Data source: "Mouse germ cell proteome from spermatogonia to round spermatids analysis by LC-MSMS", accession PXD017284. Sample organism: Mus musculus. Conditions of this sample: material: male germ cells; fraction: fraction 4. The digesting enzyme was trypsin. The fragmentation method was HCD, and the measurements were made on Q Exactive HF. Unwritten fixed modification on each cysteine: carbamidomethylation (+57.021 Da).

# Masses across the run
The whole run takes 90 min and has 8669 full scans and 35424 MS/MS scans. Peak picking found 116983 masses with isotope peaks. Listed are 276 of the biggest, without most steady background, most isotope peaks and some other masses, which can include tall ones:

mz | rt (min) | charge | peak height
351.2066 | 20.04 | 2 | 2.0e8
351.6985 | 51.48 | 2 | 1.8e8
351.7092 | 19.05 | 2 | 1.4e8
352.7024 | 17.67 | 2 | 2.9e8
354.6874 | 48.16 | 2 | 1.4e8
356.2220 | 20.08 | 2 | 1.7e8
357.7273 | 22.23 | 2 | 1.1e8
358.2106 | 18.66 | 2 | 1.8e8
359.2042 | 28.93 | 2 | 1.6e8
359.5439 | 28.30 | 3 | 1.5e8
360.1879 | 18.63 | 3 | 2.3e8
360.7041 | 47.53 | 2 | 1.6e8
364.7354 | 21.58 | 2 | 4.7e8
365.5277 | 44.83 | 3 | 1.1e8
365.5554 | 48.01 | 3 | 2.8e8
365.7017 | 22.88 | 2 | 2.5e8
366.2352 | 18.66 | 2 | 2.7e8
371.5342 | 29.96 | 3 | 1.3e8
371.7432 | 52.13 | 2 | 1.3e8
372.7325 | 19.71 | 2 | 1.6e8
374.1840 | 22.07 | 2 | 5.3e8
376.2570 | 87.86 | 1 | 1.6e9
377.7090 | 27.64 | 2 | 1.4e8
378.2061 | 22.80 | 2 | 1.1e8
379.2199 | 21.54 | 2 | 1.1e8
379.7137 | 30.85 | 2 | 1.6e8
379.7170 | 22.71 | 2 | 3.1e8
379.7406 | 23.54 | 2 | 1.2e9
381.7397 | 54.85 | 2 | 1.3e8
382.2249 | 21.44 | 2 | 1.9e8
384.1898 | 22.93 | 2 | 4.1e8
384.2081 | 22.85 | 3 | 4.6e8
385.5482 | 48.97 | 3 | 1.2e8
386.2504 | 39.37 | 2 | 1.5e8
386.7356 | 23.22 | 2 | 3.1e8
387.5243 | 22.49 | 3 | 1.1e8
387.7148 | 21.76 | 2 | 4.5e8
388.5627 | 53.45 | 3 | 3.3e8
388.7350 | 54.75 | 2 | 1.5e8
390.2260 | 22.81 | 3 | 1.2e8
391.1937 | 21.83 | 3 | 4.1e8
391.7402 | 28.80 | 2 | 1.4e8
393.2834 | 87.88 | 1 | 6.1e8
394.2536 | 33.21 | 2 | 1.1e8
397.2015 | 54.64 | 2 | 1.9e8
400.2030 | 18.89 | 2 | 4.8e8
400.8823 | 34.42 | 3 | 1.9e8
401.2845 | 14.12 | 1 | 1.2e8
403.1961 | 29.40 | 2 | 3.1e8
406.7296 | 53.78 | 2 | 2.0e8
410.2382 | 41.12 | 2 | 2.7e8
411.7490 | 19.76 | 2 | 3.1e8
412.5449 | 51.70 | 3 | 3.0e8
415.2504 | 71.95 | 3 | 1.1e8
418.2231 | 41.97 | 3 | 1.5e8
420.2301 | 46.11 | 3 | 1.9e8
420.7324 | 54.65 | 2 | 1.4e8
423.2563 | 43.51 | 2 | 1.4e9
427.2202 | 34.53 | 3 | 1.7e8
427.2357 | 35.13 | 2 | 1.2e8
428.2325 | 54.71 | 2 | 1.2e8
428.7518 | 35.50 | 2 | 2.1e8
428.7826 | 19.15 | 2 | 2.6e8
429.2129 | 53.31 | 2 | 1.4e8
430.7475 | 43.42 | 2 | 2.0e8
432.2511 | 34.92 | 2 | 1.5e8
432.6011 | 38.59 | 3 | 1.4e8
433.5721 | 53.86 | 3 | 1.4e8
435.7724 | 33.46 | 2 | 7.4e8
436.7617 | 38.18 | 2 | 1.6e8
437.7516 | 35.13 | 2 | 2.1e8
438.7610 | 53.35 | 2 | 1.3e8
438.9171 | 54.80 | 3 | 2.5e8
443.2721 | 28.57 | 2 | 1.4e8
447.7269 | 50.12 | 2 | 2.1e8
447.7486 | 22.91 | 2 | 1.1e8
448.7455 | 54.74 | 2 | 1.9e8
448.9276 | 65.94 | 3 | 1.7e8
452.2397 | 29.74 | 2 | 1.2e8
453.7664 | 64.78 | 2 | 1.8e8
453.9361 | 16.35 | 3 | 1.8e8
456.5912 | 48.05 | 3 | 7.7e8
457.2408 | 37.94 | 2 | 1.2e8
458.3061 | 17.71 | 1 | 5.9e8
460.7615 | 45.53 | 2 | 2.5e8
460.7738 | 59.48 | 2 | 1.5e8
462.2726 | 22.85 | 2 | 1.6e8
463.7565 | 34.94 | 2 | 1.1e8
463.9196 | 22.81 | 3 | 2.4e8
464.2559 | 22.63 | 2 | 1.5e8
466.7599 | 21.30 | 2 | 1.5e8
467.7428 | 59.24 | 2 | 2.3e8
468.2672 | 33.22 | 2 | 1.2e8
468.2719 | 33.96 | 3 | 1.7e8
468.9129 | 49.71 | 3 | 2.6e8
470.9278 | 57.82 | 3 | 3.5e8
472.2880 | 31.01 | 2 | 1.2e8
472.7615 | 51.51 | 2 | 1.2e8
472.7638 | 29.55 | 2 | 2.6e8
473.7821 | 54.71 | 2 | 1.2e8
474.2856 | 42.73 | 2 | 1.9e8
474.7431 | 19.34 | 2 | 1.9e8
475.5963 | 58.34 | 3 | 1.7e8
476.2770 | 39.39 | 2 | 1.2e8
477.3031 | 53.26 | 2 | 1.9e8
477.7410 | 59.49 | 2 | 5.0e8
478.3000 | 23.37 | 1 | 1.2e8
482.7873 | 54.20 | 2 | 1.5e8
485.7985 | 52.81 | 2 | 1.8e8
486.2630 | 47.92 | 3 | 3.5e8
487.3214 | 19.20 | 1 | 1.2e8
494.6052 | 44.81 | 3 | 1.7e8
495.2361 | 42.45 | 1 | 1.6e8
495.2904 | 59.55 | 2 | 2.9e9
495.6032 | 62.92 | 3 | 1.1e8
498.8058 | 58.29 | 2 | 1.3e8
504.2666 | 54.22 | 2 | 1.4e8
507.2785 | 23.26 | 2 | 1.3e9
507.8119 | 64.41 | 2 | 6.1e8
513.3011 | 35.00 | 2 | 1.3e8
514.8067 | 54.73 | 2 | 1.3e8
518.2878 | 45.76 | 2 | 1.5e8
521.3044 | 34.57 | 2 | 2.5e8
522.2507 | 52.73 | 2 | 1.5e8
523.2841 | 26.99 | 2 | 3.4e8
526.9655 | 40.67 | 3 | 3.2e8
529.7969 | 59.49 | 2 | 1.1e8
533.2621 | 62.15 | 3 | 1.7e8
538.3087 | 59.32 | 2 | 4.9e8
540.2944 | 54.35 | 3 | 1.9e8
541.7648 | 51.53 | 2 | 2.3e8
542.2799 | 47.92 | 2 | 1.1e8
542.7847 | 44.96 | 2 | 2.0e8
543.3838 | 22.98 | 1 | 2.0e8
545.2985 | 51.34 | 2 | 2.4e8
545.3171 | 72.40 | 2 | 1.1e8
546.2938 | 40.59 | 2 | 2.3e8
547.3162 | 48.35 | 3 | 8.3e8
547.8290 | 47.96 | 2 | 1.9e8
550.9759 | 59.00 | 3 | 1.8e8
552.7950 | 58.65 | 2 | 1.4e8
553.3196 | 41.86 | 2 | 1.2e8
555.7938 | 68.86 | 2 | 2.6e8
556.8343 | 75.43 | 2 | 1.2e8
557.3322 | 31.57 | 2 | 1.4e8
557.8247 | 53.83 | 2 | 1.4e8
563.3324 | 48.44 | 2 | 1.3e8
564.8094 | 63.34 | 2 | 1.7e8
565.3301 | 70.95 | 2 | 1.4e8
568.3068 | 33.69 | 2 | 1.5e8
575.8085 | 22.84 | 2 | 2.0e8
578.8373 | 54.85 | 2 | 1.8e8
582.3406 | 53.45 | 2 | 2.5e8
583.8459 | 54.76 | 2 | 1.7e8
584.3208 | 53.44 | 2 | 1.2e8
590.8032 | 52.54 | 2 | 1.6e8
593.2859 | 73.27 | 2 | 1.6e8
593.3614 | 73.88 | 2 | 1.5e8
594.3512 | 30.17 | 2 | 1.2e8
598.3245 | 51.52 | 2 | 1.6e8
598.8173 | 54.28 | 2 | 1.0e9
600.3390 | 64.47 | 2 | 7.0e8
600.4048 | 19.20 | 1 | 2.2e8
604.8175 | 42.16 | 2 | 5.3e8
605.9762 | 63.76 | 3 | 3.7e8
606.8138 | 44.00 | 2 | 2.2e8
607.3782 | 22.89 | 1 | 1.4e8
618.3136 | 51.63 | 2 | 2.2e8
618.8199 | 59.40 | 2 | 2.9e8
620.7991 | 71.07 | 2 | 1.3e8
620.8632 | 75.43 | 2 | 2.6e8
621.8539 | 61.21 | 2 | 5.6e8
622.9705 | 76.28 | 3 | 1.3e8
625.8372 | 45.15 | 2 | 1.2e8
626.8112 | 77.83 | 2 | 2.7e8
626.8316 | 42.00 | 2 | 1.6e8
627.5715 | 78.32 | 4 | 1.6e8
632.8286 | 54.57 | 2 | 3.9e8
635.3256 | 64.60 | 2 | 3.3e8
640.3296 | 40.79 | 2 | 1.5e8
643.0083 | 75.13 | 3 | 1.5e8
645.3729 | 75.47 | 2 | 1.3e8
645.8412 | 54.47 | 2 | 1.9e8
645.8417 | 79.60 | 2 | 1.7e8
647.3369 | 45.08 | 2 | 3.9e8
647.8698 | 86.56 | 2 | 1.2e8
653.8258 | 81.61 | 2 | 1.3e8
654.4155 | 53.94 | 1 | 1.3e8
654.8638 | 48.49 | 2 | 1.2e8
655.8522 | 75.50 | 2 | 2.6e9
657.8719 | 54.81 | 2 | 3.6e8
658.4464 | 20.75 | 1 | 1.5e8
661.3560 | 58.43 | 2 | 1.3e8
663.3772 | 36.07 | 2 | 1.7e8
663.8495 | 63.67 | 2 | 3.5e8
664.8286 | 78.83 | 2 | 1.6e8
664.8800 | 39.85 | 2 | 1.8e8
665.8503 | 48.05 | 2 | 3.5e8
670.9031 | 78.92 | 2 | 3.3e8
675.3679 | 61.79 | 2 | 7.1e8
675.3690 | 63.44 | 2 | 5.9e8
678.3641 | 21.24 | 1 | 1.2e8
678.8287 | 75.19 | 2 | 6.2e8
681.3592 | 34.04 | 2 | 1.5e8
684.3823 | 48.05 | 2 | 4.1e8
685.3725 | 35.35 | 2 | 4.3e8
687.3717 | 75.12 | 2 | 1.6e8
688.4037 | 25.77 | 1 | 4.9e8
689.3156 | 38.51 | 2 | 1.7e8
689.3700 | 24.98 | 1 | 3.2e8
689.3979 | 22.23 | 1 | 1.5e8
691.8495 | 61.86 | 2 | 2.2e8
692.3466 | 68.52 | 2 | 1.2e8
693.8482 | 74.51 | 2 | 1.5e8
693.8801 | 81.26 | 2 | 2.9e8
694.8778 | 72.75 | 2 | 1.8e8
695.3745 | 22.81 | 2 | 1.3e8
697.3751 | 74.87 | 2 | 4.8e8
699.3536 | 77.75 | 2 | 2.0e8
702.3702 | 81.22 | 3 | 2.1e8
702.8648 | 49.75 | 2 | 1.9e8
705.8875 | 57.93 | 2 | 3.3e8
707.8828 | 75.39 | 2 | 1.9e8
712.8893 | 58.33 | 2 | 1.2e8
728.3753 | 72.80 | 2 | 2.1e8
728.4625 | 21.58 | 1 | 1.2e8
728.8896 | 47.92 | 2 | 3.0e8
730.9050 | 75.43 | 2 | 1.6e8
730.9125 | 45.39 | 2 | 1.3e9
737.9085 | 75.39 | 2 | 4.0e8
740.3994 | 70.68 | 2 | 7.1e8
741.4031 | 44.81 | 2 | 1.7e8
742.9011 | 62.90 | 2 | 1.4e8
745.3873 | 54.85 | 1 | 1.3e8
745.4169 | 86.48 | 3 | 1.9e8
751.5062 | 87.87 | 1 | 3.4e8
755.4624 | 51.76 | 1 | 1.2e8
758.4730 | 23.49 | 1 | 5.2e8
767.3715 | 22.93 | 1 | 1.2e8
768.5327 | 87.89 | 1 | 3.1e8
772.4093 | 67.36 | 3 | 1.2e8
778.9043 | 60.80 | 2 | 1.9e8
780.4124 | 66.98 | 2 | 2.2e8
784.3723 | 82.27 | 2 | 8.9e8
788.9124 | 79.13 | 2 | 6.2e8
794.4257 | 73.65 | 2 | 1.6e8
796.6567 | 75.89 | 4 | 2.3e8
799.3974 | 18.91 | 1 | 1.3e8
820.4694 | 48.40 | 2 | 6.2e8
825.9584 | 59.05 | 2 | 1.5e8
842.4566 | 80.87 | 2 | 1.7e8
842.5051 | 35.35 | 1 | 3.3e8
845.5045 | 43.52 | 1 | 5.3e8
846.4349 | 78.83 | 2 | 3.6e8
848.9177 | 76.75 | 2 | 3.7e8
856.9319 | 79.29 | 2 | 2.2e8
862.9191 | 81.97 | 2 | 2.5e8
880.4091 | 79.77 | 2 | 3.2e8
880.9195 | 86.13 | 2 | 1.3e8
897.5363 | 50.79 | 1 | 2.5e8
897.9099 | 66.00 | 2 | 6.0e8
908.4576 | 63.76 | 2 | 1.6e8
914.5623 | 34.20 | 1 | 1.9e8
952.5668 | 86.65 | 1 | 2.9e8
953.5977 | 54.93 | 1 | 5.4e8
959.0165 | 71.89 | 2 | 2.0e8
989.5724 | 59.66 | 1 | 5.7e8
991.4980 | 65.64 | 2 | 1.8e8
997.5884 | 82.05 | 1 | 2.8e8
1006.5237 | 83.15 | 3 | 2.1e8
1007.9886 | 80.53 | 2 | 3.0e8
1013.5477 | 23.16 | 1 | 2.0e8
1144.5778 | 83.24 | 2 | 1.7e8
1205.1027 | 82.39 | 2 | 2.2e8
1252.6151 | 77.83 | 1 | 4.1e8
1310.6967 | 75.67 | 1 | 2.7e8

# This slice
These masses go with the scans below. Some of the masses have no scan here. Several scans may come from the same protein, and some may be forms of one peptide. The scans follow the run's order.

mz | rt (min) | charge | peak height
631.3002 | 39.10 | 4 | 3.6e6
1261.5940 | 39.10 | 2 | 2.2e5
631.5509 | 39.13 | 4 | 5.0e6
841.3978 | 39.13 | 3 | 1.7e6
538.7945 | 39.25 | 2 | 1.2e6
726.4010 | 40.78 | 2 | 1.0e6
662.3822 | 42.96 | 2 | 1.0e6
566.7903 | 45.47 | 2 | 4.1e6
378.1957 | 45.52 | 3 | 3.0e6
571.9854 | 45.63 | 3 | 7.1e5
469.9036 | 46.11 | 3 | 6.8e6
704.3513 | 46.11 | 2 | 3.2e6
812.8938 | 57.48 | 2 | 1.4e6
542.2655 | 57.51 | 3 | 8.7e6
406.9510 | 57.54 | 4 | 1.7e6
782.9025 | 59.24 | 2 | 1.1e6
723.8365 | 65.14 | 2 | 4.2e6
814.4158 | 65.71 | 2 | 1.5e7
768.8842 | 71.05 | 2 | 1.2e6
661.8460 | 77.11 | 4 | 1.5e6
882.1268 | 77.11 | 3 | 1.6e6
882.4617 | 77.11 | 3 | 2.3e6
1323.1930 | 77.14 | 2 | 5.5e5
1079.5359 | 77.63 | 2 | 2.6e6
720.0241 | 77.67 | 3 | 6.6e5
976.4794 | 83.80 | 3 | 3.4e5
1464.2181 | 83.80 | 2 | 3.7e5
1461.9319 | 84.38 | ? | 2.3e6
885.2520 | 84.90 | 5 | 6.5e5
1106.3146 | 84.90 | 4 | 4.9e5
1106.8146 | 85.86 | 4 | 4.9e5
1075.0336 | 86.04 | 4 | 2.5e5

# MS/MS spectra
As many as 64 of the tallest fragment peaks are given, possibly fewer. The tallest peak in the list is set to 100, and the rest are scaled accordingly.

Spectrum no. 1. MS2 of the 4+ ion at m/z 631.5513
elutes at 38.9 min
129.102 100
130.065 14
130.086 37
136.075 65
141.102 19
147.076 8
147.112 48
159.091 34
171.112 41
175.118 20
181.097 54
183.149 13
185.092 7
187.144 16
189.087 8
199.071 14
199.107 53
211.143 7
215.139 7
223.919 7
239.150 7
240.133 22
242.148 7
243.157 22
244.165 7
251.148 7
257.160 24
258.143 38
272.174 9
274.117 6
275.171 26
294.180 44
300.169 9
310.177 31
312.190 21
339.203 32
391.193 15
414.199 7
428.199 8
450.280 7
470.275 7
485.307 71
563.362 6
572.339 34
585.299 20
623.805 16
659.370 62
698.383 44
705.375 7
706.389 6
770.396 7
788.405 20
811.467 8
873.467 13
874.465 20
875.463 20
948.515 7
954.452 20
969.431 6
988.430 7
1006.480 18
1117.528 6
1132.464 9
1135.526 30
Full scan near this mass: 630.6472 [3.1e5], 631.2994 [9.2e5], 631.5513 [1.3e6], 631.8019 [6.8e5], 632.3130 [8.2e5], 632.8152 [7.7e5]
Peptide call: PTLWSPSTQHHGSSSGSESSPLQK selected as M+1, probable
Protein: Cohesin subunit SA-3 (Stag3, O70576)
Fragment matches: y1-18 129.10, y1-17 130.09, y1 147.11, immonium W 159.09, a2 171.11, b2-18 181.10, internal-PL-28 183.15, internal-SP 185.09, internal-TL-28 187.14, internal-ST 189.09, b2 199.11, internal-PL 211.14, internal-TL 215.14, internal-LQ 242.15, y4^2+ 243.16, y2-18 257.16, y2-17 258.14, internal-LW-28 272.17, internal-WS 274.12, y2 275.17, b3-18 294.18, internal-LW 300.17, b3 312.19, internal-PLQ 339.20, internal-PSTQ 414.20, y4 485.31, y5 572.34, b5 585.30, y6 659.37, y7-18 770.40, y7 788.41

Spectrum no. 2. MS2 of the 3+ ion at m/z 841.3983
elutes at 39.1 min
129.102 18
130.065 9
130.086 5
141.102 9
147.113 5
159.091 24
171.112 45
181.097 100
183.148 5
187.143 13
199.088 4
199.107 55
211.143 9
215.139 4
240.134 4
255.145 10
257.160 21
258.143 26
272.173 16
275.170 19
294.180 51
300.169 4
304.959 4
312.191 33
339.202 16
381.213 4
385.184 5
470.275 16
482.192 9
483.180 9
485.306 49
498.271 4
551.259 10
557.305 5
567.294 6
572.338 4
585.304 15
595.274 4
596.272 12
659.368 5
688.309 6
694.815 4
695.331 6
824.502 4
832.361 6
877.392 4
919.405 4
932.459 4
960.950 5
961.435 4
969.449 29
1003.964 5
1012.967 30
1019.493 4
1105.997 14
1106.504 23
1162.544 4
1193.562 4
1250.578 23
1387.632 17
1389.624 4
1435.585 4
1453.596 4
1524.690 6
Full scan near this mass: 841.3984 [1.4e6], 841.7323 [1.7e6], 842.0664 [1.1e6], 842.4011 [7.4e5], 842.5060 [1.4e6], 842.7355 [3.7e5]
Peptide call: PTLWSPSTQHHGSSSGSESSPLQK, secure
Protein: Cohesin subunit SA-3 (Stag3, O70576)
Fragment matches: y1-18 129.10, y1-17 130.09, y1 147.11, immonium W 159.09, a2 171.11, b2-18 181.10, internal-PL-28 183.15, internal-TL-28 187.14, b2 199.11, internal-PL 211.14, internal-TL 215.14, y2-18 257.16, y2-17 258.14, internal-LW-28 272.17, y2 275.17, b3-18 294.18, internal-LW 300.17, b3 312.19, internal-PLQ 339.20, a4 470.28, y4 485.31, b4 498.27, internal-PSTQH 551.26, a5 557.31, b5-18 567.29, y5 572.34, b5 585.30, y6 659.37, internal-PSTQHH 688.31, y17^2+ 877.39, y9 932.46, y19-17^2+ 960.95, y19^2+ 969.45, y20-18^2+ 1003.96, y20^2+ 1012.97, y10 1019.49, y21^2+ 1106.00, y21^2+ 13C 1106.50, y22^2+ 1162.54, y12 1193.56, y13 1250.58, y14 1387.63, y15 1524.69

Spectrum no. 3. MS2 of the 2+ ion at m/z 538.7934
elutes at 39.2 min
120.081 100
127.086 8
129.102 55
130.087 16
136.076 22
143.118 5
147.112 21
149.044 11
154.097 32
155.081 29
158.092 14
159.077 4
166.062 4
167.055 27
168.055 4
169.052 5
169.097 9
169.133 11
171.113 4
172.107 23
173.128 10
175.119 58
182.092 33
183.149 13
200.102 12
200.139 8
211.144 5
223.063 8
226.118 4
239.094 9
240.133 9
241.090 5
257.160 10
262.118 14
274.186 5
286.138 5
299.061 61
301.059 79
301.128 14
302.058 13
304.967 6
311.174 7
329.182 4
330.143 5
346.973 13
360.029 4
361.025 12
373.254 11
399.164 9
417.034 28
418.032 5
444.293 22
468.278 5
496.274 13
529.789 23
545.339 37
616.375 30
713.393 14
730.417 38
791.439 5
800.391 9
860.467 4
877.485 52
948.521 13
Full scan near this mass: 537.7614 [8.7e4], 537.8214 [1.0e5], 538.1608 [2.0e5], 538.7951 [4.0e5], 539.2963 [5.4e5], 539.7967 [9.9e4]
Peptide call: QAFNATAVVR, secure
Protein: Calcium/calmodulin-dependent protein kinase type 1 (Camk1, Q91YS8) (or a close relative)
Fragment matches: immonium F 120.08, internal-AV-28 143.12, y1-17 158.09, internal-AV 171.11, a2 172.11, y1 175.12, b2-18 182.09, b2 200.10, y2-17 257.16, internal-FN 262.12, y2 274.19, b3-17 330.14, y3 373.25, y4 444.29, precursor-18^2+ 529.79, y5 545.34, y6 616.38, y7-17 713.39, y7 730.42, y8-17 860.47, y8 877.49, y9 948.52

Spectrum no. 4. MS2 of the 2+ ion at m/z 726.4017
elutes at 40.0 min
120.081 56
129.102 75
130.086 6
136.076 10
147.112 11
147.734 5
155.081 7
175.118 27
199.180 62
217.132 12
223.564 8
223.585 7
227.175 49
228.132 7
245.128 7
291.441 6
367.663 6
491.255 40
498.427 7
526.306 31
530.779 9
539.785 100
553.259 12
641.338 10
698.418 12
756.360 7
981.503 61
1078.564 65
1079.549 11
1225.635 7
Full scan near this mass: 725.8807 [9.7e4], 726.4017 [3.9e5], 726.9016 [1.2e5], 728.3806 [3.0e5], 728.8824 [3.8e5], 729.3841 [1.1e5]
Peptide call: LLFPPKDDHTLR, secure
Protein: DNA topoisomerase 2-alpha (Top2a, Q01320)
Fragment matches: immonium F 120.08, y1 175.12, a2 199.18, internal-FP-28 217.13, b2 227.18, internal-FP 245.13, y8^2+ 491.26, y4 526.31, y9-18^2+ 530.78, y9^2+ 539.79, internal-PPKDD 553.26, y5 641.34, y6 756.36, y8 981.50, y9 1078.56, y10 1225.64

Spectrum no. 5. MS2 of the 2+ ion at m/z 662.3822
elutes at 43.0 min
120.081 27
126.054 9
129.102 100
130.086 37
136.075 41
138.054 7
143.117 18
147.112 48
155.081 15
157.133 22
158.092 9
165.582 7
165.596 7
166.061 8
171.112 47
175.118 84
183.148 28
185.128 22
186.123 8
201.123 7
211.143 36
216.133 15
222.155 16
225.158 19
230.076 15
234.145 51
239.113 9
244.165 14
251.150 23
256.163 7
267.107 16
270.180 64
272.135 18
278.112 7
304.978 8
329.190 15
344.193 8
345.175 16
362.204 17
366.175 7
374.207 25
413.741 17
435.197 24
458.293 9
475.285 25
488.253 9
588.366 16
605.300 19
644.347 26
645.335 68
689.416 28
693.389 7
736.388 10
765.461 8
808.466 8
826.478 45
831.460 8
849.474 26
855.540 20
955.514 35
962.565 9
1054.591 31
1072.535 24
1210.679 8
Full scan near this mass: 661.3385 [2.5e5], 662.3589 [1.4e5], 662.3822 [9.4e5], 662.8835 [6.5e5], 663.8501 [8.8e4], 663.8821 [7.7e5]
Peptide call: IGVVEHTLLQSK, secure
Protein: Intraflagellar transport protein 57 homolog (Ift57, Q8BXG3)
Fragment matches: y1-18 129.10, y1-17 130.09, a2 143.12, y1 147.11, b2 171.11, y2-18 216.13, y2 234.15, internal-HT 239.11, internal-GVV 256.16, internal-EH 267.11, b3 270.18, y3-18 344.19, y3-17 345.18, y3 362.20, internal-VEH 366.18, y7^2+ 413.74, y4 475.29, y5 588.37, y6 689.42, b7 736.39, y7-18 808.47, y7 826.48, b8-18 831.46, b8 849.47, y8 955.51, b9 962.57, y9 1054.59, y11 1210.68

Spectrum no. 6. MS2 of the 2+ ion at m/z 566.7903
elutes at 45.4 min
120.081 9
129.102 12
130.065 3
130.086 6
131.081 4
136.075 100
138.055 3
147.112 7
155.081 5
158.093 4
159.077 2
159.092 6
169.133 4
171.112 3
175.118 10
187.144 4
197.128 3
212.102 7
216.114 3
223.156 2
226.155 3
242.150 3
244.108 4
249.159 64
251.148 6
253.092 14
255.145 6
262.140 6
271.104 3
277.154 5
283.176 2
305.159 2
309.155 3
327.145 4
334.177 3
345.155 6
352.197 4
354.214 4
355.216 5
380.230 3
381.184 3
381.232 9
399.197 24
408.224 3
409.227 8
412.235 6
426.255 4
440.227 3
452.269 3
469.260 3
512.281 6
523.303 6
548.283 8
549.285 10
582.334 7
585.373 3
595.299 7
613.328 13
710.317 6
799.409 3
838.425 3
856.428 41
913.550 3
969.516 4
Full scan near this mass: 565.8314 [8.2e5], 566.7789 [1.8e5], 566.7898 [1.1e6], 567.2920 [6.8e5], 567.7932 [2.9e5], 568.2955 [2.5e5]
Peptide call: YIGWTLHDK, secure
Protein: Cohesin subunit SA-3 (Stag3, O70576)
Fragment matches: y1-18 129.10, y1-17 130.09, immonium Y 136.08, y1 147.11, immonium W 159.09, internal-IG 171.11, internal-GW-28 216.11, internal-LH-28 223.16, internal-GW 244.11, a2 249.16, internal-LH 251.15, internal-HD 253.09, y2 262.14, b2 277.15, internal-GWT-18 327.15, b3 334.18, internal-GWT 345.16, internal-TLH 352.20, y3-18 381.18, y3 399.20, y4 512.28, y5 613.33, y6 799.41, y7-18 838.43, y7 856.43, y8 969.52

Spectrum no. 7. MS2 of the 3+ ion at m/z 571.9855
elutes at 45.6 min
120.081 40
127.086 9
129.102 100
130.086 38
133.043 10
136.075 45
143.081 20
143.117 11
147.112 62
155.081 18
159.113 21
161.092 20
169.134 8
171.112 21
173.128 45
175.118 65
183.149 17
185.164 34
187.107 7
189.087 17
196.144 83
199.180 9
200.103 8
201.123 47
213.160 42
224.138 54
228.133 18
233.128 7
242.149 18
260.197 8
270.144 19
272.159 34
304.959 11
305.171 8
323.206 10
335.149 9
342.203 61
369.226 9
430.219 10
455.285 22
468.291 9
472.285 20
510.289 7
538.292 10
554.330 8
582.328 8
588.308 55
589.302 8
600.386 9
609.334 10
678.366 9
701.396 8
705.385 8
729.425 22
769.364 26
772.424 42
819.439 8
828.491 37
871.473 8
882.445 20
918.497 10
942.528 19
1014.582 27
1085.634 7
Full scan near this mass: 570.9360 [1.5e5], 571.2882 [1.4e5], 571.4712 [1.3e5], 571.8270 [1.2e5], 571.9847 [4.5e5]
Peptide call: TSVQAAAASVVEKPVTR, secure
Protein: Msx2-interacting protein (Spen, Q62504)
Fragment matches: a2 161.09, y1 175.12, b2 189.09, y4-17^2+ 228.13, b3-18 270.14, y8-18^2+ 455.29, y4 472.29, y5 600.39, y14-17^2+ 705.39, y6 729.43, y7 828.49, y9 1014.58, y10 1085.63

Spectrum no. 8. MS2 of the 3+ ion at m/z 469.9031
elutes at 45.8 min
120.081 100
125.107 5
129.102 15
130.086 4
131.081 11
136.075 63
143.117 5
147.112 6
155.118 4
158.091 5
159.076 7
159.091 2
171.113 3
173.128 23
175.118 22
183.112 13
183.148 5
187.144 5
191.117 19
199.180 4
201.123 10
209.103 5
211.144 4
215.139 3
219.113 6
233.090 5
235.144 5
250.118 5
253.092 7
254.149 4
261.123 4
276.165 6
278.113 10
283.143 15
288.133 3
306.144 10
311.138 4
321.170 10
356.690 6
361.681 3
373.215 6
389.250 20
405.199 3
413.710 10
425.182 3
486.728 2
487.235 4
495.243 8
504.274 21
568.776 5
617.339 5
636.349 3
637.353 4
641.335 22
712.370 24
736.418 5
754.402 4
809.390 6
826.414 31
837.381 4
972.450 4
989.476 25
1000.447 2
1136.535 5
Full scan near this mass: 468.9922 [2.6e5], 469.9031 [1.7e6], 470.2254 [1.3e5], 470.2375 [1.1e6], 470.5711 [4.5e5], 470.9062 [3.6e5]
Peptide call: LSAFYNAHDLTR, secure
Protein: Cohesin subunit SA-3 (Stag3, O70576)
Fragment matches: immonium F 120.08, internal-SA-28 131.08, immonium Y 136.08, y1-17 158.09, internal-SA 159.08, a2 173.13, y1 175.12, b2-18 183.11, internal-LT-28 187.14, internal-AF-28 191.12, b2 201.12, internal-AH 209.10, internal-LT 215.14, internal-AF 219.11, internal-YN-28 250.12, internal-HD 253.09, b3-18 254.15, y2 276.17, internal-YN 278.11, internal-FY-28 283.14, internal-SAF-18 288.13, internal-SAF 306.14, internal-FY 311.14, y5^2+ 321.17, y6^2+ 356.69, y3 389.25, y7-17^2+ 405.20, y7^2+ 413.71, internal-FYN 425.18, y8-17^2+ 486.73, y8^2+ 495.24, y4 504.27, y9^2+ 568.78, y5 641.34, y6 712.37, y7-17 809.39, y7 826.41, y8-17 972.45, y8 989.48, y9 1136.54

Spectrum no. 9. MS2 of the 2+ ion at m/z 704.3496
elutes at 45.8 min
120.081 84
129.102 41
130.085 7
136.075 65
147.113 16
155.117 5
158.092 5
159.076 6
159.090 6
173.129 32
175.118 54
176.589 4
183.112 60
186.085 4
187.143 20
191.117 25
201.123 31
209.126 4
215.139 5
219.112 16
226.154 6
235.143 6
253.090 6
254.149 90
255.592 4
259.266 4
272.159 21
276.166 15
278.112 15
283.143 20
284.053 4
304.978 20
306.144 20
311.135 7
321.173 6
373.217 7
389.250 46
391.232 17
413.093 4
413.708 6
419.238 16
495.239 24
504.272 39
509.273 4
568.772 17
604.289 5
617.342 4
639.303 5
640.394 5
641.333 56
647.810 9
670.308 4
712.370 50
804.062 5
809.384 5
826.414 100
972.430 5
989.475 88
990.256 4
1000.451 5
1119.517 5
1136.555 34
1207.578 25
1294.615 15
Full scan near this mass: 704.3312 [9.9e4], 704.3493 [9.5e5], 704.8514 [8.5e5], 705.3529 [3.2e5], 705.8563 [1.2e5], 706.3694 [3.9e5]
Same neutral mass as scan 8, in a different charge state and at about the same time. The peaks in common include scan 8's y4, y5, y6, y7, y7^2+, y8, y8^2+ and y9^2+.
Peptide call: LSAFYNAHDLTR, secure
Protein: Cohesin subunit SA-3 (Stag3, O70576)
Fragment matches: immonium F 120.08, immonium Y 136.08, y1-17 158.09, internal-SA 159.08, a2 173.13, y1 175.12, b2-18 183.11, internal-NA 186.09, internal-LT-28 187.14, internal-AF-28 191.12, b2 201.12, internal-LT 215.14, internal-AF 219.11, internal-HD 253.09, b3-18 254.15, b3 272.16, y2 276.17, internal-YN 278.11, internal-FY-28 283.14, internal-SAF 306.14, internal-FY 311.14, y3 389.25, y7^2+ 413.71, y8^2+ 495.24, y4 504.27, y9^2+ 568.77, y10^2+ 604.29, y11-17^2+ 639.30, y5 641.33, y11^2+ 647.81, y6 712.37, y7-17 809.38, y7 826.41, y8 989.48, y9-17 1119.52, y10 1207.58, y11 1294.62

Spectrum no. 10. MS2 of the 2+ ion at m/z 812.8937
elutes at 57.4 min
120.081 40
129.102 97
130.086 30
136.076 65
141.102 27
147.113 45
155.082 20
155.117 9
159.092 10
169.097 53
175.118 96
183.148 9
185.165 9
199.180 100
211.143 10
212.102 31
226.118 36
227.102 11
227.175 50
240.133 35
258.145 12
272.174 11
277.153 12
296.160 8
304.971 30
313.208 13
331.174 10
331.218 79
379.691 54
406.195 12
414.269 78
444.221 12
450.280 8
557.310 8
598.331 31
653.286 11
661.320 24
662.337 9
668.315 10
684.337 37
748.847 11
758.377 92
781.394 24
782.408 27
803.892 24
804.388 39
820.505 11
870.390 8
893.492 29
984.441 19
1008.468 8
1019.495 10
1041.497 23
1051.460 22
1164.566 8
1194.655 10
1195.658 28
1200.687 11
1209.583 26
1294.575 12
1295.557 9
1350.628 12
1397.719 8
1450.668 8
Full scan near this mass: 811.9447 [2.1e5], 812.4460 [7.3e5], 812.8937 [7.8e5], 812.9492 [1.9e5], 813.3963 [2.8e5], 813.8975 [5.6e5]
Peptide call: KEWLTNFMEDRR, secure
Protein: DNA topoisomerase 2-alpha (Top2a, Q01320) (or a close relative)
Fragment matches: immonium F 120.08, immonium W 159.09, y1 175.12, b2-18 240.13, b2 258.15, y2-18 313.21, y2 331.22, b3 444.22, b4 557.31, y10^2+ 684.34, y11^2+ 748.85, precursor-18^2+ 803.89, precursor-17^2+ 804.39, y8-17 1051.46, b10 1294.58, y10-17 1350.63, b11 1450.67

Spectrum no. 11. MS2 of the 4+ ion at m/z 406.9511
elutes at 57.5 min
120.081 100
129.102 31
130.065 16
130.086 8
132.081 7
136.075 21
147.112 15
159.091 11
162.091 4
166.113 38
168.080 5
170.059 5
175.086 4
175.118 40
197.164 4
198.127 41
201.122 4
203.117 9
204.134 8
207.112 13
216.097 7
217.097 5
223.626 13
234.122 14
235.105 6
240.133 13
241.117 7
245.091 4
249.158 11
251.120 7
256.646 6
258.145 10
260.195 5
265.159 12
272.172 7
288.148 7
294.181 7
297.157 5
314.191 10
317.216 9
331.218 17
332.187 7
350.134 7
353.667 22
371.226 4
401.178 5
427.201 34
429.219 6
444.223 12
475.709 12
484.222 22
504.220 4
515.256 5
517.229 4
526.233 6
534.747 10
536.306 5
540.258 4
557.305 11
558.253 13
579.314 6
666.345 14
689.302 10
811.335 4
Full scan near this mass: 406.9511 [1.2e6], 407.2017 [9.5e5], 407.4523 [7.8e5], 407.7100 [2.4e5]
The same neutral mass as scan 10, at another charge and at about the same time. Shared peaks include that scan's b2, b3, b4, y1 and y2.
Peptide call: KEWLTNFMEDRR, secure
Protein: DNA topoisomerase 2-alpha (Top2a, Q01320) (or a close relative)
Fragment matches: immonium F 120.08, immonium W 159.09, y2^2+ 166.11, y1 175.12, internal-TN 216.10, y3^2+ 223.63, b2-18 240.13, b2-17 241.12, b2 258.15, y4^2+ 288.15, y2-17 314.19, y2 331.22, y5^2+ 353.67, internal-EDR 401.18, y6^2+ 427.20, y3-17 429.22, b3 444.22, y7-17^2+ 475.71, y7^2+ 484.22, internal-WLTN 515.26, y8-17^2+ 526.23, y8^2+ 534.75, b4 557.31, y5-17 689.30

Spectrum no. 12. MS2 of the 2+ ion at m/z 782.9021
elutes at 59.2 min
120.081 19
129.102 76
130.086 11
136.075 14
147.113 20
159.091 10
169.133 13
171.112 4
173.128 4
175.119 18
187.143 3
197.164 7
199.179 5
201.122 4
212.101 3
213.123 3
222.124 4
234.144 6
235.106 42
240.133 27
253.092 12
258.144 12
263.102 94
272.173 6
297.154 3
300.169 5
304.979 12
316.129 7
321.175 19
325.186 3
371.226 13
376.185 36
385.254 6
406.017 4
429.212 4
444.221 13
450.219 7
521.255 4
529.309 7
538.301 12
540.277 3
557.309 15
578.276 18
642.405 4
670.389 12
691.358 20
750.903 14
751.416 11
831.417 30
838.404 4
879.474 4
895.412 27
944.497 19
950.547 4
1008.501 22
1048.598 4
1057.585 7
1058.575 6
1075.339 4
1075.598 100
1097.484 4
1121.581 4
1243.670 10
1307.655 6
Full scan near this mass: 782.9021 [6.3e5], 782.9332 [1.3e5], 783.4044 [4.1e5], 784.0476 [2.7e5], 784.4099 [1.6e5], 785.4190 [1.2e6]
Peptide call: KEWLLGM[+15.9949]LGAESSK, secure
Protein: DNA topoisomerase 2-alpha (Top2a, Q01320)
Fragment matches: y1-18 129.10, y1-17 130.09, y1 147.11, immonium W 159.09, y2 234.14, b2-18 240.13, b2 258.14, y3 321.18, b7-17^2+ 429.21, b3 444.22, y4 450.22, y5 521.26, a4 529.31, b4-17 540.28, b4 557.31, y6 578.28, b5 670.39, y7 691.36, precursor-64^2+ 750.90, y9-64 831.42, y8 838.40, y9 895.41, y10-64 944.50, y10 1008.50, y11-64 1057.59, y11 1121.58, y12-64 1243.67, y12 1307.66

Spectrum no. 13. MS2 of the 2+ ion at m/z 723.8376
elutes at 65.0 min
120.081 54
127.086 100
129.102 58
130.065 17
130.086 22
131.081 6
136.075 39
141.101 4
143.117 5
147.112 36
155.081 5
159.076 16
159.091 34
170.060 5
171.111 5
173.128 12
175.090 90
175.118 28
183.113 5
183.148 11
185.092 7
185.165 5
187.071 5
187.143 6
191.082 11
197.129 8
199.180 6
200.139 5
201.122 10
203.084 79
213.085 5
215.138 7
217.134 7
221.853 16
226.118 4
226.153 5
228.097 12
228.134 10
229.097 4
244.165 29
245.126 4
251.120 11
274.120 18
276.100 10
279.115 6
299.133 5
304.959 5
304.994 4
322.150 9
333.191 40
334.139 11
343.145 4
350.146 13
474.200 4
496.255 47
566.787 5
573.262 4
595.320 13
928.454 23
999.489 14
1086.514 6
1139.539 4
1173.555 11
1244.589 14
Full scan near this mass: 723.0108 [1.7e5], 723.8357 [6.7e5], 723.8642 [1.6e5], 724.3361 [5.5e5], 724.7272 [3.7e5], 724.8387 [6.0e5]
Peptide call: AMASSAGEFVYWK, secure
Protein: Cohesin subunit SA-3 (Stag3, O70576)
Fragment matches: immonium F 120.08, y1-18 129.10, y1-17 130.09, internal-AS-28 131.08, immonium Y 136.08, y1 147.11, internal-AS 159.08, immonium W 159.09, a2 175.09, internal-GE 187.07, b2 203.08, b3 274.12, y2 333.19, internal-GEF 334.14, b4-18 343.15, internal-YW 350.15, y3 496.26, y4 595.32, y7 928.45, y8 999.49, y9 1086.51, y10 1173.56, y11 1244.59

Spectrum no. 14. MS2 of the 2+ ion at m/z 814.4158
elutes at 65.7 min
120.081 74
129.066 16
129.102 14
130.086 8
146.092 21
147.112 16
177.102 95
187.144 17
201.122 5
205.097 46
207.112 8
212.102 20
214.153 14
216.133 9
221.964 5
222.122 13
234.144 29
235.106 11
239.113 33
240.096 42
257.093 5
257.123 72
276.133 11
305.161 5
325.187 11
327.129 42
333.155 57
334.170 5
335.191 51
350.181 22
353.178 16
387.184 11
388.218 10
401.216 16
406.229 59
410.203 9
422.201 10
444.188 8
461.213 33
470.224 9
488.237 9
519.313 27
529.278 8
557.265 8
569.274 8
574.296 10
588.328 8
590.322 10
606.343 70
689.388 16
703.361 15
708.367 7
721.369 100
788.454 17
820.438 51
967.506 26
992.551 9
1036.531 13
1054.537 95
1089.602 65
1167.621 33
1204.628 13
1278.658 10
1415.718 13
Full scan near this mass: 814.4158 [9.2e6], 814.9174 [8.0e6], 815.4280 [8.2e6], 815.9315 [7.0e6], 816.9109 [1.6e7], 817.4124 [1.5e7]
Peptide call: GFQQISFVN[+0.9840]SIATSK, secure
Protein: DNA topoisomerase 2-alpha (Top2a, Q01320)
Fragment matches: immonium F 120.08, y1-18 129.10, y1-17 130.09, y1 147.11, a2 177.10, internal-IS 201.12, b2 205.10, internal-SF-28 207.11, y2-18 216.13, y2 234.14, internal-SF 235.11, internal-QQ 257.12, internal-FQ 276.13, a3 305.16, b3 333.16, y3 335.19, internal-N[+0.9840]SIA 387.18, y4-18 388.22, y4 406.23, b4-17 444.19, b4 461.21, y5 519.31, b5-17 557.27, b5 574.30, y6-18 588.33, y6 606.34, y7-18 703.36, y7 721.37, y8 820.44, y9 967.51, y10-18 1036.53, y10 1054.54, y11 1167.62, y12-17 1278.66

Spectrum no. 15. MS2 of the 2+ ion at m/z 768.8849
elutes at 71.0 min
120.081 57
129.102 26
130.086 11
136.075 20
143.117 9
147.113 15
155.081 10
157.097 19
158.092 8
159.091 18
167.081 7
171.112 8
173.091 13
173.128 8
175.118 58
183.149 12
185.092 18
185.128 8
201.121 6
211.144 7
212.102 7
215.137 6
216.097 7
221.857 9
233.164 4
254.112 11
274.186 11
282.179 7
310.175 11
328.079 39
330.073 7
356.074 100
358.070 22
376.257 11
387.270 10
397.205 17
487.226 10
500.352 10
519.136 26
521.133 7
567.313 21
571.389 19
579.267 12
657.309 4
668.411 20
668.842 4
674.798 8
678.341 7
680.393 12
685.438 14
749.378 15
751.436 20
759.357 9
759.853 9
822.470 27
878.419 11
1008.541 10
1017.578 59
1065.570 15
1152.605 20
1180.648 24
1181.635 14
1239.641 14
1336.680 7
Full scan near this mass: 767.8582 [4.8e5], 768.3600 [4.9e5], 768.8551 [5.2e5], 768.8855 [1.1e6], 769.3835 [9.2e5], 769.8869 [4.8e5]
Peptide call: EAPSSGWAALGLSYK, secure
Protein: Gamma-tubulin complex component 4 (Tubgcp4, Q9D4F8)
Fragment matches: y1-18 129.10, y1-17 130.09, immonium Y 136.08, y1 147.11, immonium W 159.09, a2 173.09, y2 310.18, y3 397.21, y5 567.31, y13^2+ 668.84, y6 680.39, y7 751.44, y8 822.47, y9 1008.54, y10 1065.57, y11 1152.61, y12 1239.64, y13 1336.68

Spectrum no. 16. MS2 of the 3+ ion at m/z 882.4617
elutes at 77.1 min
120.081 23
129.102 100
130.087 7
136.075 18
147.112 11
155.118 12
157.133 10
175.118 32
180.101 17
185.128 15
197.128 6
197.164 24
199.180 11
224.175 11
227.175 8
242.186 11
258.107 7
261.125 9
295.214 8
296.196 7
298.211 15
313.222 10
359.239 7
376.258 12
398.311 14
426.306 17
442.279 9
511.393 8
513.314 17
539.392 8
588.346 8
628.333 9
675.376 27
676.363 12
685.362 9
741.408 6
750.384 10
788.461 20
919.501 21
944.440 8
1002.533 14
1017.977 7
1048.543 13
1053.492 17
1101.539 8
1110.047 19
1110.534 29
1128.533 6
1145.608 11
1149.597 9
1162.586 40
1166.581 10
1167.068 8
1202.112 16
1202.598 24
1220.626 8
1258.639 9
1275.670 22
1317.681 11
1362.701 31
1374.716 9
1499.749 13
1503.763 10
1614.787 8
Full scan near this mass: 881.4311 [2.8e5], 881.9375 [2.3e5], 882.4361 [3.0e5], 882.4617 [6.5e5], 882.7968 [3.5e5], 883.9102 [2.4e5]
Peptide call: KLAILAEQYDHSINEMLSTQALR selected as M+1, secure
Protein: Serine/threonine-protein kinase TAO1 (Taok1, Q5F2E8)
Fragment matches: immonium Y 136.08, internal-LA-28 157.13, y1 175.12, internal-LA 185.13, internal-IL-28 199.18, b2-18 224.18, internal-IL 227.18, b2 242.19, internal-EQ 258.11, b3-18 295.21, b3-17 296.20, internal-LAI 298.21, b3 313.22, y3 359.24, a4 398.31, b4 426.31, a5 511.39, b5 539.39, y5 588.35, y6 675.38, b12^2+ 685.36, y13^2+ 750.38, y7 788.46, y8 919.50, y17^2+ 1017.98, y9 1048.54, y18^2+ 1053.49, y19^2+ 1110.05, b10 1145.61, y10 1162.59, y20^2+ 1166.58, y22^2+ 1258.64, y11 1275.67, y12 1362.70, y13 1499.75, y14 1614.79

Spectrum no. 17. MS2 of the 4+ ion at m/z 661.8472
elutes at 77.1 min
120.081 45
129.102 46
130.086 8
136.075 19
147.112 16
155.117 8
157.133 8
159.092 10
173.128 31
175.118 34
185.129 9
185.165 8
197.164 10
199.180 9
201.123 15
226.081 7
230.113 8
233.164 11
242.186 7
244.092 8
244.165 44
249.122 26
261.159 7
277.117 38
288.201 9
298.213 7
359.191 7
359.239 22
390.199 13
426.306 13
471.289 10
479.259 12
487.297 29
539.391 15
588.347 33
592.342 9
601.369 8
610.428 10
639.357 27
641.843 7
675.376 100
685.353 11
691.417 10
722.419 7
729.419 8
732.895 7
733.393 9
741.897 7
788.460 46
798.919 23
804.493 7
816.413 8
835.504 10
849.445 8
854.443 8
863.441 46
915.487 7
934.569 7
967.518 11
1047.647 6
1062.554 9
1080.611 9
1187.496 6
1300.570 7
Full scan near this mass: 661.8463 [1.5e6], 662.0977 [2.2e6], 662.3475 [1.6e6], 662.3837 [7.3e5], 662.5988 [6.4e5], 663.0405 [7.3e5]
Peptide call: KLAILAEQYDHSINEMLSTQALR, secure
Protein: Serine/threonine-protein kinase TAO1 (Taok1, Q5F2E8)
Fragment matches: immonium Y 136.08, internal-LA-28 157.13, internal-SI-28 173.13, y1 175.12, internal-LA 185.13, internal-SI 201.12, internal-NE-18 226.08, internal-TQ 230.11, b2 242.19, internal-NE 244.09, y2 288.20, internal-LAI 298.21, y3 359.24, b4 426.31, y4 487.30, b5 539.39, y5 588.35, b6 610.43, b11^2+ 641.84, y6 675.38, b12^2+ 685.35, b13-18^2+ 732.90, b13-18^2+ 13C 733.39, b13^2+ 741.90, y7 788.46, b14^2+ 798.92, b15-18^2+ 854.44, b15^2+ 863.44

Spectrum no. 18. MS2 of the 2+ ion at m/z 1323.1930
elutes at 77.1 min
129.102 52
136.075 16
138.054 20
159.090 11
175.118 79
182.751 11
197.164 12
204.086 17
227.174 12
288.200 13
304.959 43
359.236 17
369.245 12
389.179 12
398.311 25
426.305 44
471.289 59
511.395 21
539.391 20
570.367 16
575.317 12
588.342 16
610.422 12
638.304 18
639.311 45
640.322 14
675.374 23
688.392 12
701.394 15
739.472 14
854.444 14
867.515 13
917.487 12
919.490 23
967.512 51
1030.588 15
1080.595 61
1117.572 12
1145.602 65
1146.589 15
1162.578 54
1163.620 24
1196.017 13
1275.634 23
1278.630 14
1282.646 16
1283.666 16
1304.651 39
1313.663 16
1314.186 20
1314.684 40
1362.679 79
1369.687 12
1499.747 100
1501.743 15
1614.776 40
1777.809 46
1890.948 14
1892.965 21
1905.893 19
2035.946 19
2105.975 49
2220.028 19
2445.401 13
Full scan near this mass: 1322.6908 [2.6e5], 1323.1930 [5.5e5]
Peptide call: KLAILAEQYDHSINEMLSTQALR selected as M+1, secure
Protein: Serine/threonine-protein kinase TAO1 (Taok1, Q5F2E8)
Fragment matches: immonium Y 136.08, y1 175.12, internal-IL 227.17, y2 288.20, y3 359.24, internal-AILA 369.25, a4 398.31, b4 426.31, a5 511.40, b5 539.39, y5 588.34, b6 610.42, y6 675.37, b7 739.47, b15-18^2+ 854.44, b8 867.52, y8 919.49, b9 1030.59, b10 1145.60, y10 1162.58, b11 1282.65, precursor-18^2+ 1313.66, precursor-17^2+ 1314.19, precursor-17^2+ 13C 1314.68, y12 1362.68, b12 1369.69, y13 1499.75, y14 1614.78, y15 1777.81, y16 1905.89, y18 2105.98

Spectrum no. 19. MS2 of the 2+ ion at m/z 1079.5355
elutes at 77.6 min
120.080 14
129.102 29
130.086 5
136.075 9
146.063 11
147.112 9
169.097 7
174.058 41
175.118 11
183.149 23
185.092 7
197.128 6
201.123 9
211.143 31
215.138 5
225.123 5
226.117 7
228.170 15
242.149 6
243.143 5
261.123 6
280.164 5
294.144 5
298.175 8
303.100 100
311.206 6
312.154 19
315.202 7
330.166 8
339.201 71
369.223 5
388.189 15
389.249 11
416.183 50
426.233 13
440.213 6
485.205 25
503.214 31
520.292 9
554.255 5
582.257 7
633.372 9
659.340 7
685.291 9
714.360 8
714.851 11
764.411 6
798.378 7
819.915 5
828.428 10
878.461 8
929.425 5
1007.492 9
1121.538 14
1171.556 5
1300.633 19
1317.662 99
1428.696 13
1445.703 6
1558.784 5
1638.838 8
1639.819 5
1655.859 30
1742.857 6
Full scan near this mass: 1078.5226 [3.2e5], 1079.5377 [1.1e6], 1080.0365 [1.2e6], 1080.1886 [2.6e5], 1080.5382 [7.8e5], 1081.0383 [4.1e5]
Peptide call: [+42.0106]-MELSPLQPVNENMLMNKK, secure
Protein: DNA topoisomerase 2-alpha (Top2a, Q01320)
Fragment matches: y1-18 129.10, y1-17 130.09, a1 146.06, y1 147.11, b1 174.06, internal-PL-28 183.15, internal-SP 185.09, internal-PV 197.13, internal-LS 201.12, internal-PL 211.14, internal-QP 226.12, internal-LQ 242.15, internal-NK 243.14, internal-LSP-18 280.16, internal-LSP 298.18, b2 303.10, internal-ELS-18 312.15, internal-ELS 330.17, internal-PLQ 339.20, a3 388.19, y3 389.25, b3 416.18, internal-SPLQ 426.23, internal-PVNE 440.21, b4-18 485.21, b4 503.21, y4 520.29, internal-PVNEN 554.26, b5-18 582.26, y5 633.37, y11^2+ 659.34, internal-PVNENM 685.29, y12-18^2+ 714.36, y12-17^2+ 714.85, y6 764.41, y14-17^2+ 819.92, y14^2+ 828.43, y7 878.46, y8 1007.49, y9 1121.54, y11-17 1300.63, y11 1317.66, y12-17 1428.70, y12 1445.70, y13 1558.78, y14-17 1638.84, y14 1655.86

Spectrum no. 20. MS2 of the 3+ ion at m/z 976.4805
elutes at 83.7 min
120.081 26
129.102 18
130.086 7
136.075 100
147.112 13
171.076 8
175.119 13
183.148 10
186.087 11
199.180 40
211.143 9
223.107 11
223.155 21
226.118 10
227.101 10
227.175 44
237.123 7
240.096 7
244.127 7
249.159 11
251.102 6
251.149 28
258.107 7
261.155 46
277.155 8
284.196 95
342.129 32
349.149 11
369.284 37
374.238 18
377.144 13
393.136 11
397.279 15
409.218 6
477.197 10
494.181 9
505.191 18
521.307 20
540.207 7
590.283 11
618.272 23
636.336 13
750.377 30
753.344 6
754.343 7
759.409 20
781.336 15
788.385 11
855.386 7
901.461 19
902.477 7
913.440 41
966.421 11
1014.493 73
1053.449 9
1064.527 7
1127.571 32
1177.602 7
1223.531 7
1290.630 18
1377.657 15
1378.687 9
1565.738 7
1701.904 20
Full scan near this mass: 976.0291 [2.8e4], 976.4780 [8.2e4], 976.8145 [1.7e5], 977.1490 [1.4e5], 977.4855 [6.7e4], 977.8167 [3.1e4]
Peptide call: LLGLPEDYLYGQSTSYLTYNDFINK, secure
Protein: DNA topoisomerase 2-alpha (Top2a, Q01320)
Fragment matches: immonium F 120.08, y1-18 129.10, y1-17 130.09, immonium Y 136.08, y1 147.11, internal-LP-28 183.15, internal-GQ 186.09, a2 199.18, internal-LP 211.14, internal-SY-28 223.11, internal-PE 227.10, b2 227.18, y2-17 244.13, internal-YL-28 249.16, internal-SY 251.10, y2 261.16, internal-YL 277.16, b3 284.20, internal-PED 342.13, internal-YGQ 349.15, a4 369.28, y3 374.24, internal-NDF 377.14, b4 397.28, internal-PEDY 505.19, y4 521.31, internal-YNDF 540.21, internal-PEDYL 618.27, y5 636.34, y6 750.38, internal-PEDYLY 781.34, b8 901.46, y7 913.44, y8 1014.49, y9 1127.57, b10 1177.60, y10 1290.63, y11 1377.66, y13 1565.74

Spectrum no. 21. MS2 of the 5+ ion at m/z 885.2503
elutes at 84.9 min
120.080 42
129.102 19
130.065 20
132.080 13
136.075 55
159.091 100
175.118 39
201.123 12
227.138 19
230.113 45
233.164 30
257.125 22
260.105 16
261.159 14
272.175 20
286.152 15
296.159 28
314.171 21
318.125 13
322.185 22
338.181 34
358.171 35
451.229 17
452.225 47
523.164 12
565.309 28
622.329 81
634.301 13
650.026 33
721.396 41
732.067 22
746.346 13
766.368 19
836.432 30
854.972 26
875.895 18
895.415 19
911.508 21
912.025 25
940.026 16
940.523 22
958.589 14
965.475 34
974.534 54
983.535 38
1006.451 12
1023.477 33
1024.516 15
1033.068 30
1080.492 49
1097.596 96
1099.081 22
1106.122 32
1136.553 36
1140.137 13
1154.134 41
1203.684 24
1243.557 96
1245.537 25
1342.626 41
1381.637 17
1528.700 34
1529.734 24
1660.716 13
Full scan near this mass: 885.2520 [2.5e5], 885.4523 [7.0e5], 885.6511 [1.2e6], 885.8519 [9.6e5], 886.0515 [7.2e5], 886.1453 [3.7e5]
Peptide call: KTQLEHILLRPDTYIGSVELVTQQMWVYDEDVGINYR, secure
Protein: DNA topoisomerase 2-alpha (Top2a, Q01320)
Fragment matches: immonium Y 136.08, immonium W 159.09, y1 175.12, internal-VT 201.12, internal-TQ 230.11, internal-QQ 257.13, internal-QM 260.11, internal-WV 286.15, internal-MW 318.13, y2 338.18, internal-TQQ 358.17, y3 452.23, internal-YDED 523.16, y4 565.31, y5 622.33, y6 721.40, b19^3+ 732.07, y7 836.43, b14^2+ 854.97, b15^2+ 911.51, b16^2+ 940.03, b16^2+ 13C 940.52, y8 965.48, b17-18^2+ 974.53, b17^2+ 983.54, b18^2+ 1033.07, y9 1080.49, b19^2+ 1097.60, b20^2+ 1154.13, b21^2+ 1203.68, y10 1243.56, y11 1342.63, y12 1528.70

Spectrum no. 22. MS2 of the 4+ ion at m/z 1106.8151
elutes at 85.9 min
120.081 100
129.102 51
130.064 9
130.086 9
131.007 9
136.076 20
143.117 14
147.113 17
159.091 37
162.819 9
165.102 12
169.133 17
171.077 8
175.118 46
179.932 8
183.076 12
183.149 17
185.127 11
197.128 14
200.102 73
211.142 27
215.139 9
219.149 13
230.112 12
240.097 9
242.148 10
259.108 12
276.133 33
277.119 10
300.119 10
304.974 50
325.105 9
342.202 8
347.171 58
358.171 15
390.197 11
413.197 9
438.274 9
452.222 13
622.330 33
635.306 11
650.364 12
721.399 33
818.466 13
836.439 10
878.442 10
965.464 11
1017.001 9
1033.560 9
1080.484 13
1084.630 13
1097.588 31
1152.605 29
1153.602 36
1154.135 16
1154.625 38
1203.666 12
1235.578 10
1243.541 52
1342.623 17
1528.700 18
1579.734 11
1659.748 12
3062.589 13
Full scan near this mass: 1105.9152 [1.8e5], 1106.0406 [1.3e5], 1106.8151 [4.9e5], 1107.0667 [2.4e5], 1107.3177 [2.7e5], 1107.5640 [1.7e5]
Peptide call: KTQLEHILLRPDTYIGSVELVTQQMWVYDEDVGINYR selected as M+2, probable
Protein: DNA topoisomerase 2-alpha (Top2a, Q01320)
Fragment matches: immonium Y 136.08, immonium W 159.09, y1 175.12, internal-VEL 342.20, internal-TQQ 358.17, y3 452.22, y5 622.33, y6 721.40, y8 965.46, y9 1080.48, b19^2+ 1097.59, b20^2+ 1154.14, b21^2+ 1203.67, y10 1243.54, y11 1342.62, y12 1528.70, y13 1659.75, b26-18 3062.59

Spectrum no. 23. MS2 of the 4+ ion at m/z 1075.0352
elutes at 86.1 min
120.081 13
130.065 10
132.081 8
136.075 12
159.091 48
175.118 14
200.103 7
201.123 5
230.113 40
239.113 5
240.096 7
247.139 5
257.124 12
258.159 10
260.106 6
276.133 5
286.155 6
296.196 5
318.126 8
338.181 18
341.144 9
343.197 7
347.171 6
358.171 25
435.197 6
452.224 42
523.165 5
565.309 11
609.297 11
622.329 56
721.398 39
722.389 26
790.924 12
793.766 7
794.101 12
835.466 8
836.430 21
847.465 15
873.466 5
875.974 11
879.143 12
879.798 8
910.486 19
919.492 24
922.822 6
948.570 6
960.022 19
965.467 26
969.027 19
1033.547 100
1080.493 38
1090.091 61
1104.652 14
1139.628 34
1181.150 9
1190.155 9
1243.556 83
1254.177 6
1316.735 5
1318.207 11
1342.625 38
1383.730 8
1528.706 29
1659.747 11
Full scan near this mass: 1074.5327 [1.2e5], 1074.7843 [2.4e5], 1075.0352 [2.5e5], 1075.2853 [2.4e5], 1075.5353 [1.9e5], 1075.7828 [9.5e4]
Peptide call: TQLEHILLRPDTYIGSVELVTQQMWVYDEDVGINYR selected as M+3, probable / TQLEHILLRPDTYIGSVELVTQQ[+0.9840]MWVYDEDVGINYR selected as M+2, outside chance
Protein: DNA topoisomerase 2-alpha (Top2a, Q01320)
Fragment matches, assuming the first: immonium Y 136.08, immonium W 159.09, y1 175.12, internal-VT 201.12, b2 230.11, internal-QQ 257.12, internal-WV-28 258.16, internal-QM 260.11, internal-WV 286.16, internal-MW 318.13, y2 338.18, b3 343.20, internal-TQQ 358.17, y3-17 435.20, y3 452.22, internal-YDED 523.17, y4 565.31, b5 609.30, y5 622.33, y6 721.40, b13^2+ 790.92, b21^3+ 793.77, b21^3+ 13C 794.10, b7 835.47, y7 836.43, b14^2+ 847.47, b15^2+ 875.97, b23^3+ 879.14, b16-18^2+ 910.49, b16^2+ 919.49, b24^3+ 922.82, b17-18^2+ 960.02, y8 965.47, b17^2+ 969.03, b18^2+ 1033.55, y9 1080.49, b19^2+ 1090.09, b9 1104.65, b20^2+ 1139.63, b21-18^2+ 1181.15, b21^2+ 1190.16, y10 1243.56, b22^2+ 1254.18, b11 1316.74, b23^2+ 1318.21, y11 1342.63, b24^2+ 1383.73, y12 1528.71, y13 1659.75

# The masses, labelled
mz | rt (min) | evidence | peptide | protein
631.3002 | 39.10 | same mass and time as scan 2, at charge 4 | PTLWSPSTQHHGSSSGSESSPLQK | Stag3
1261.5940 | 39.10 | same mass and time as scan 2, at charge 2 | PTLWSPSTQHHGSSSGSESSPLQK | Stag3
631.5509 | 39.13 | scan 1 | PTLWSPSTQHHGSSSGSESSPLQK selected as M+1 | Stag3
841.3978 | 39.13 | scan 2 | PTLWSPSTQHHGSSSGSESSPLQK | Stag3
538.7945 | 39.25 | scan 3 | QAFNATAVVR | Camk1 (or a close relative)
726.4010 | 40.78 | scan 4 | LLFPPKDDHTLR | Top2a
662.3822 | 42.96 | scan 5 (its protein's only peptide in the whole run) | IGVVEHTLLQSK | Ift57 (rests on one peptide)
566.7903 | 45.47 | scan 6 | YIGWTLHDK | Stag3
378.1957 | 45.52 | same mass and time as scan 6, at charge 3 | YIGWTLHDK | Stag3
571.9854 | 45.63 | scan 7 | TSVQAAAASVVEKPVTR | Spen
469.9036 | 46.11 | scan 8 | LSAFYNAHDLTR | Stag3
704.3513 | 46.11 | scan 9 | LSAFYNAHDLTR | Stag3
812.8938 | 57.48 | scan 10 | KEWLTNFMEDRR | Top2a (or a close relative)
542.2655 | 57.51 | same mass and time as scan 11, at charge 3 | KEWLTNFMEDRR | Top2a (or a close relative)
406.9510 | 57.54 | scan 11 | KEWLTNFMEDRR | Top2a (or a close relative)
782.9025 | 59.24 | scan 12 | KEWLLGM[+15.9949]LGAESSK | Top2a
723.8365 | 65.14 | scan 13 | AMASSAGEFVYWK | Stag3
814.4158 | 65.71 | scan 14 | GFQQISFVN[+0.9840]SIATSK | Top2a
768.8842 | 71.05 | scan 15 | EAPSSGWAALGLSYK | Tubgcp4
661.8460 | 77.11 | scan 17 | KLAILAEQYDHSINEMLSTQALR | Taok1
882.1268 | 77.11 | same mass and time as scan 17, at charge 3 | KLAILAEQYDHSINEMLSTQALR | Taok1
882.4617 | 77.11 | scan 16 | KLAILAEQYDHSINEMLSTQALR selected as M+1 | Taok1
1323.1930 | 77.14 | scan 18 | KLAILAEQYDHSINEMLSTQALR selected as M+1 | Taok1
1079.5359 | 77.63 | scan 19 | [+42.0106]-MELSPLQPVNENMLMNKK | Top2a
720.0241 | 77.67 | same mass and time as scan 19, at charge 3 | [+42.0106]-MELSPLQPVNENMLMNKK | Top2a
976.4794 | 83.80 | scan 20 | LLGLPEDYLYGQSTSYLTYNDFINK | Top2a
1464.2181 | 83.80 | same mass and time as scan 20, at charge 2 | LLGLPEDYLYGQSTSYLTYNDFINK | Top2a
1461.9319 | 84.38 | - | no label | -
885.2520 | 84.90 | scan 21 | KTQLEHILLRPDTYIGSVELVTQQMWVYDEDVGINYR | Top2a
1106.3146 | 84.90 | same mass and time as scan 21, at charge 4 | KTQLEHILLRPDTYIGSVELVTQQMWVYDEDVGINYR | Top2a
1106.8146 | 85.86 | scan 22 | KTQLEHILLRPDTYIGSVELVTQQMWVYDEDVGINYR selected as M+2 | Top2a
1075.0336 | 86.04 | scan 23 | TQLEHILLRPDTYIGSVELVTQQMWVYDEDVGINYR selected as M+3 | Top2a

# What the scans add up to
- Scans 1, 2, 6, 8, 9 and 13: 4 peptides of Cohesin subunit SA-3 (Stag3, O70576). These scans cover residues 2-25, 362-370, 454-466 and 721-732 of its 1240 residues.
- Scans 4, 10, 11, 12, 14, 19, 20, 21, 22 and 23: 8 peptides of DNA topoisomerase 2-alpha (Top2a, Q01320). These scans cover residues 1-18, 36-72, 306-320, 661-672, 676-700, 815-826 and 1033-1046 of its 1528 residues. 1 of the peptides could also come from a close relative.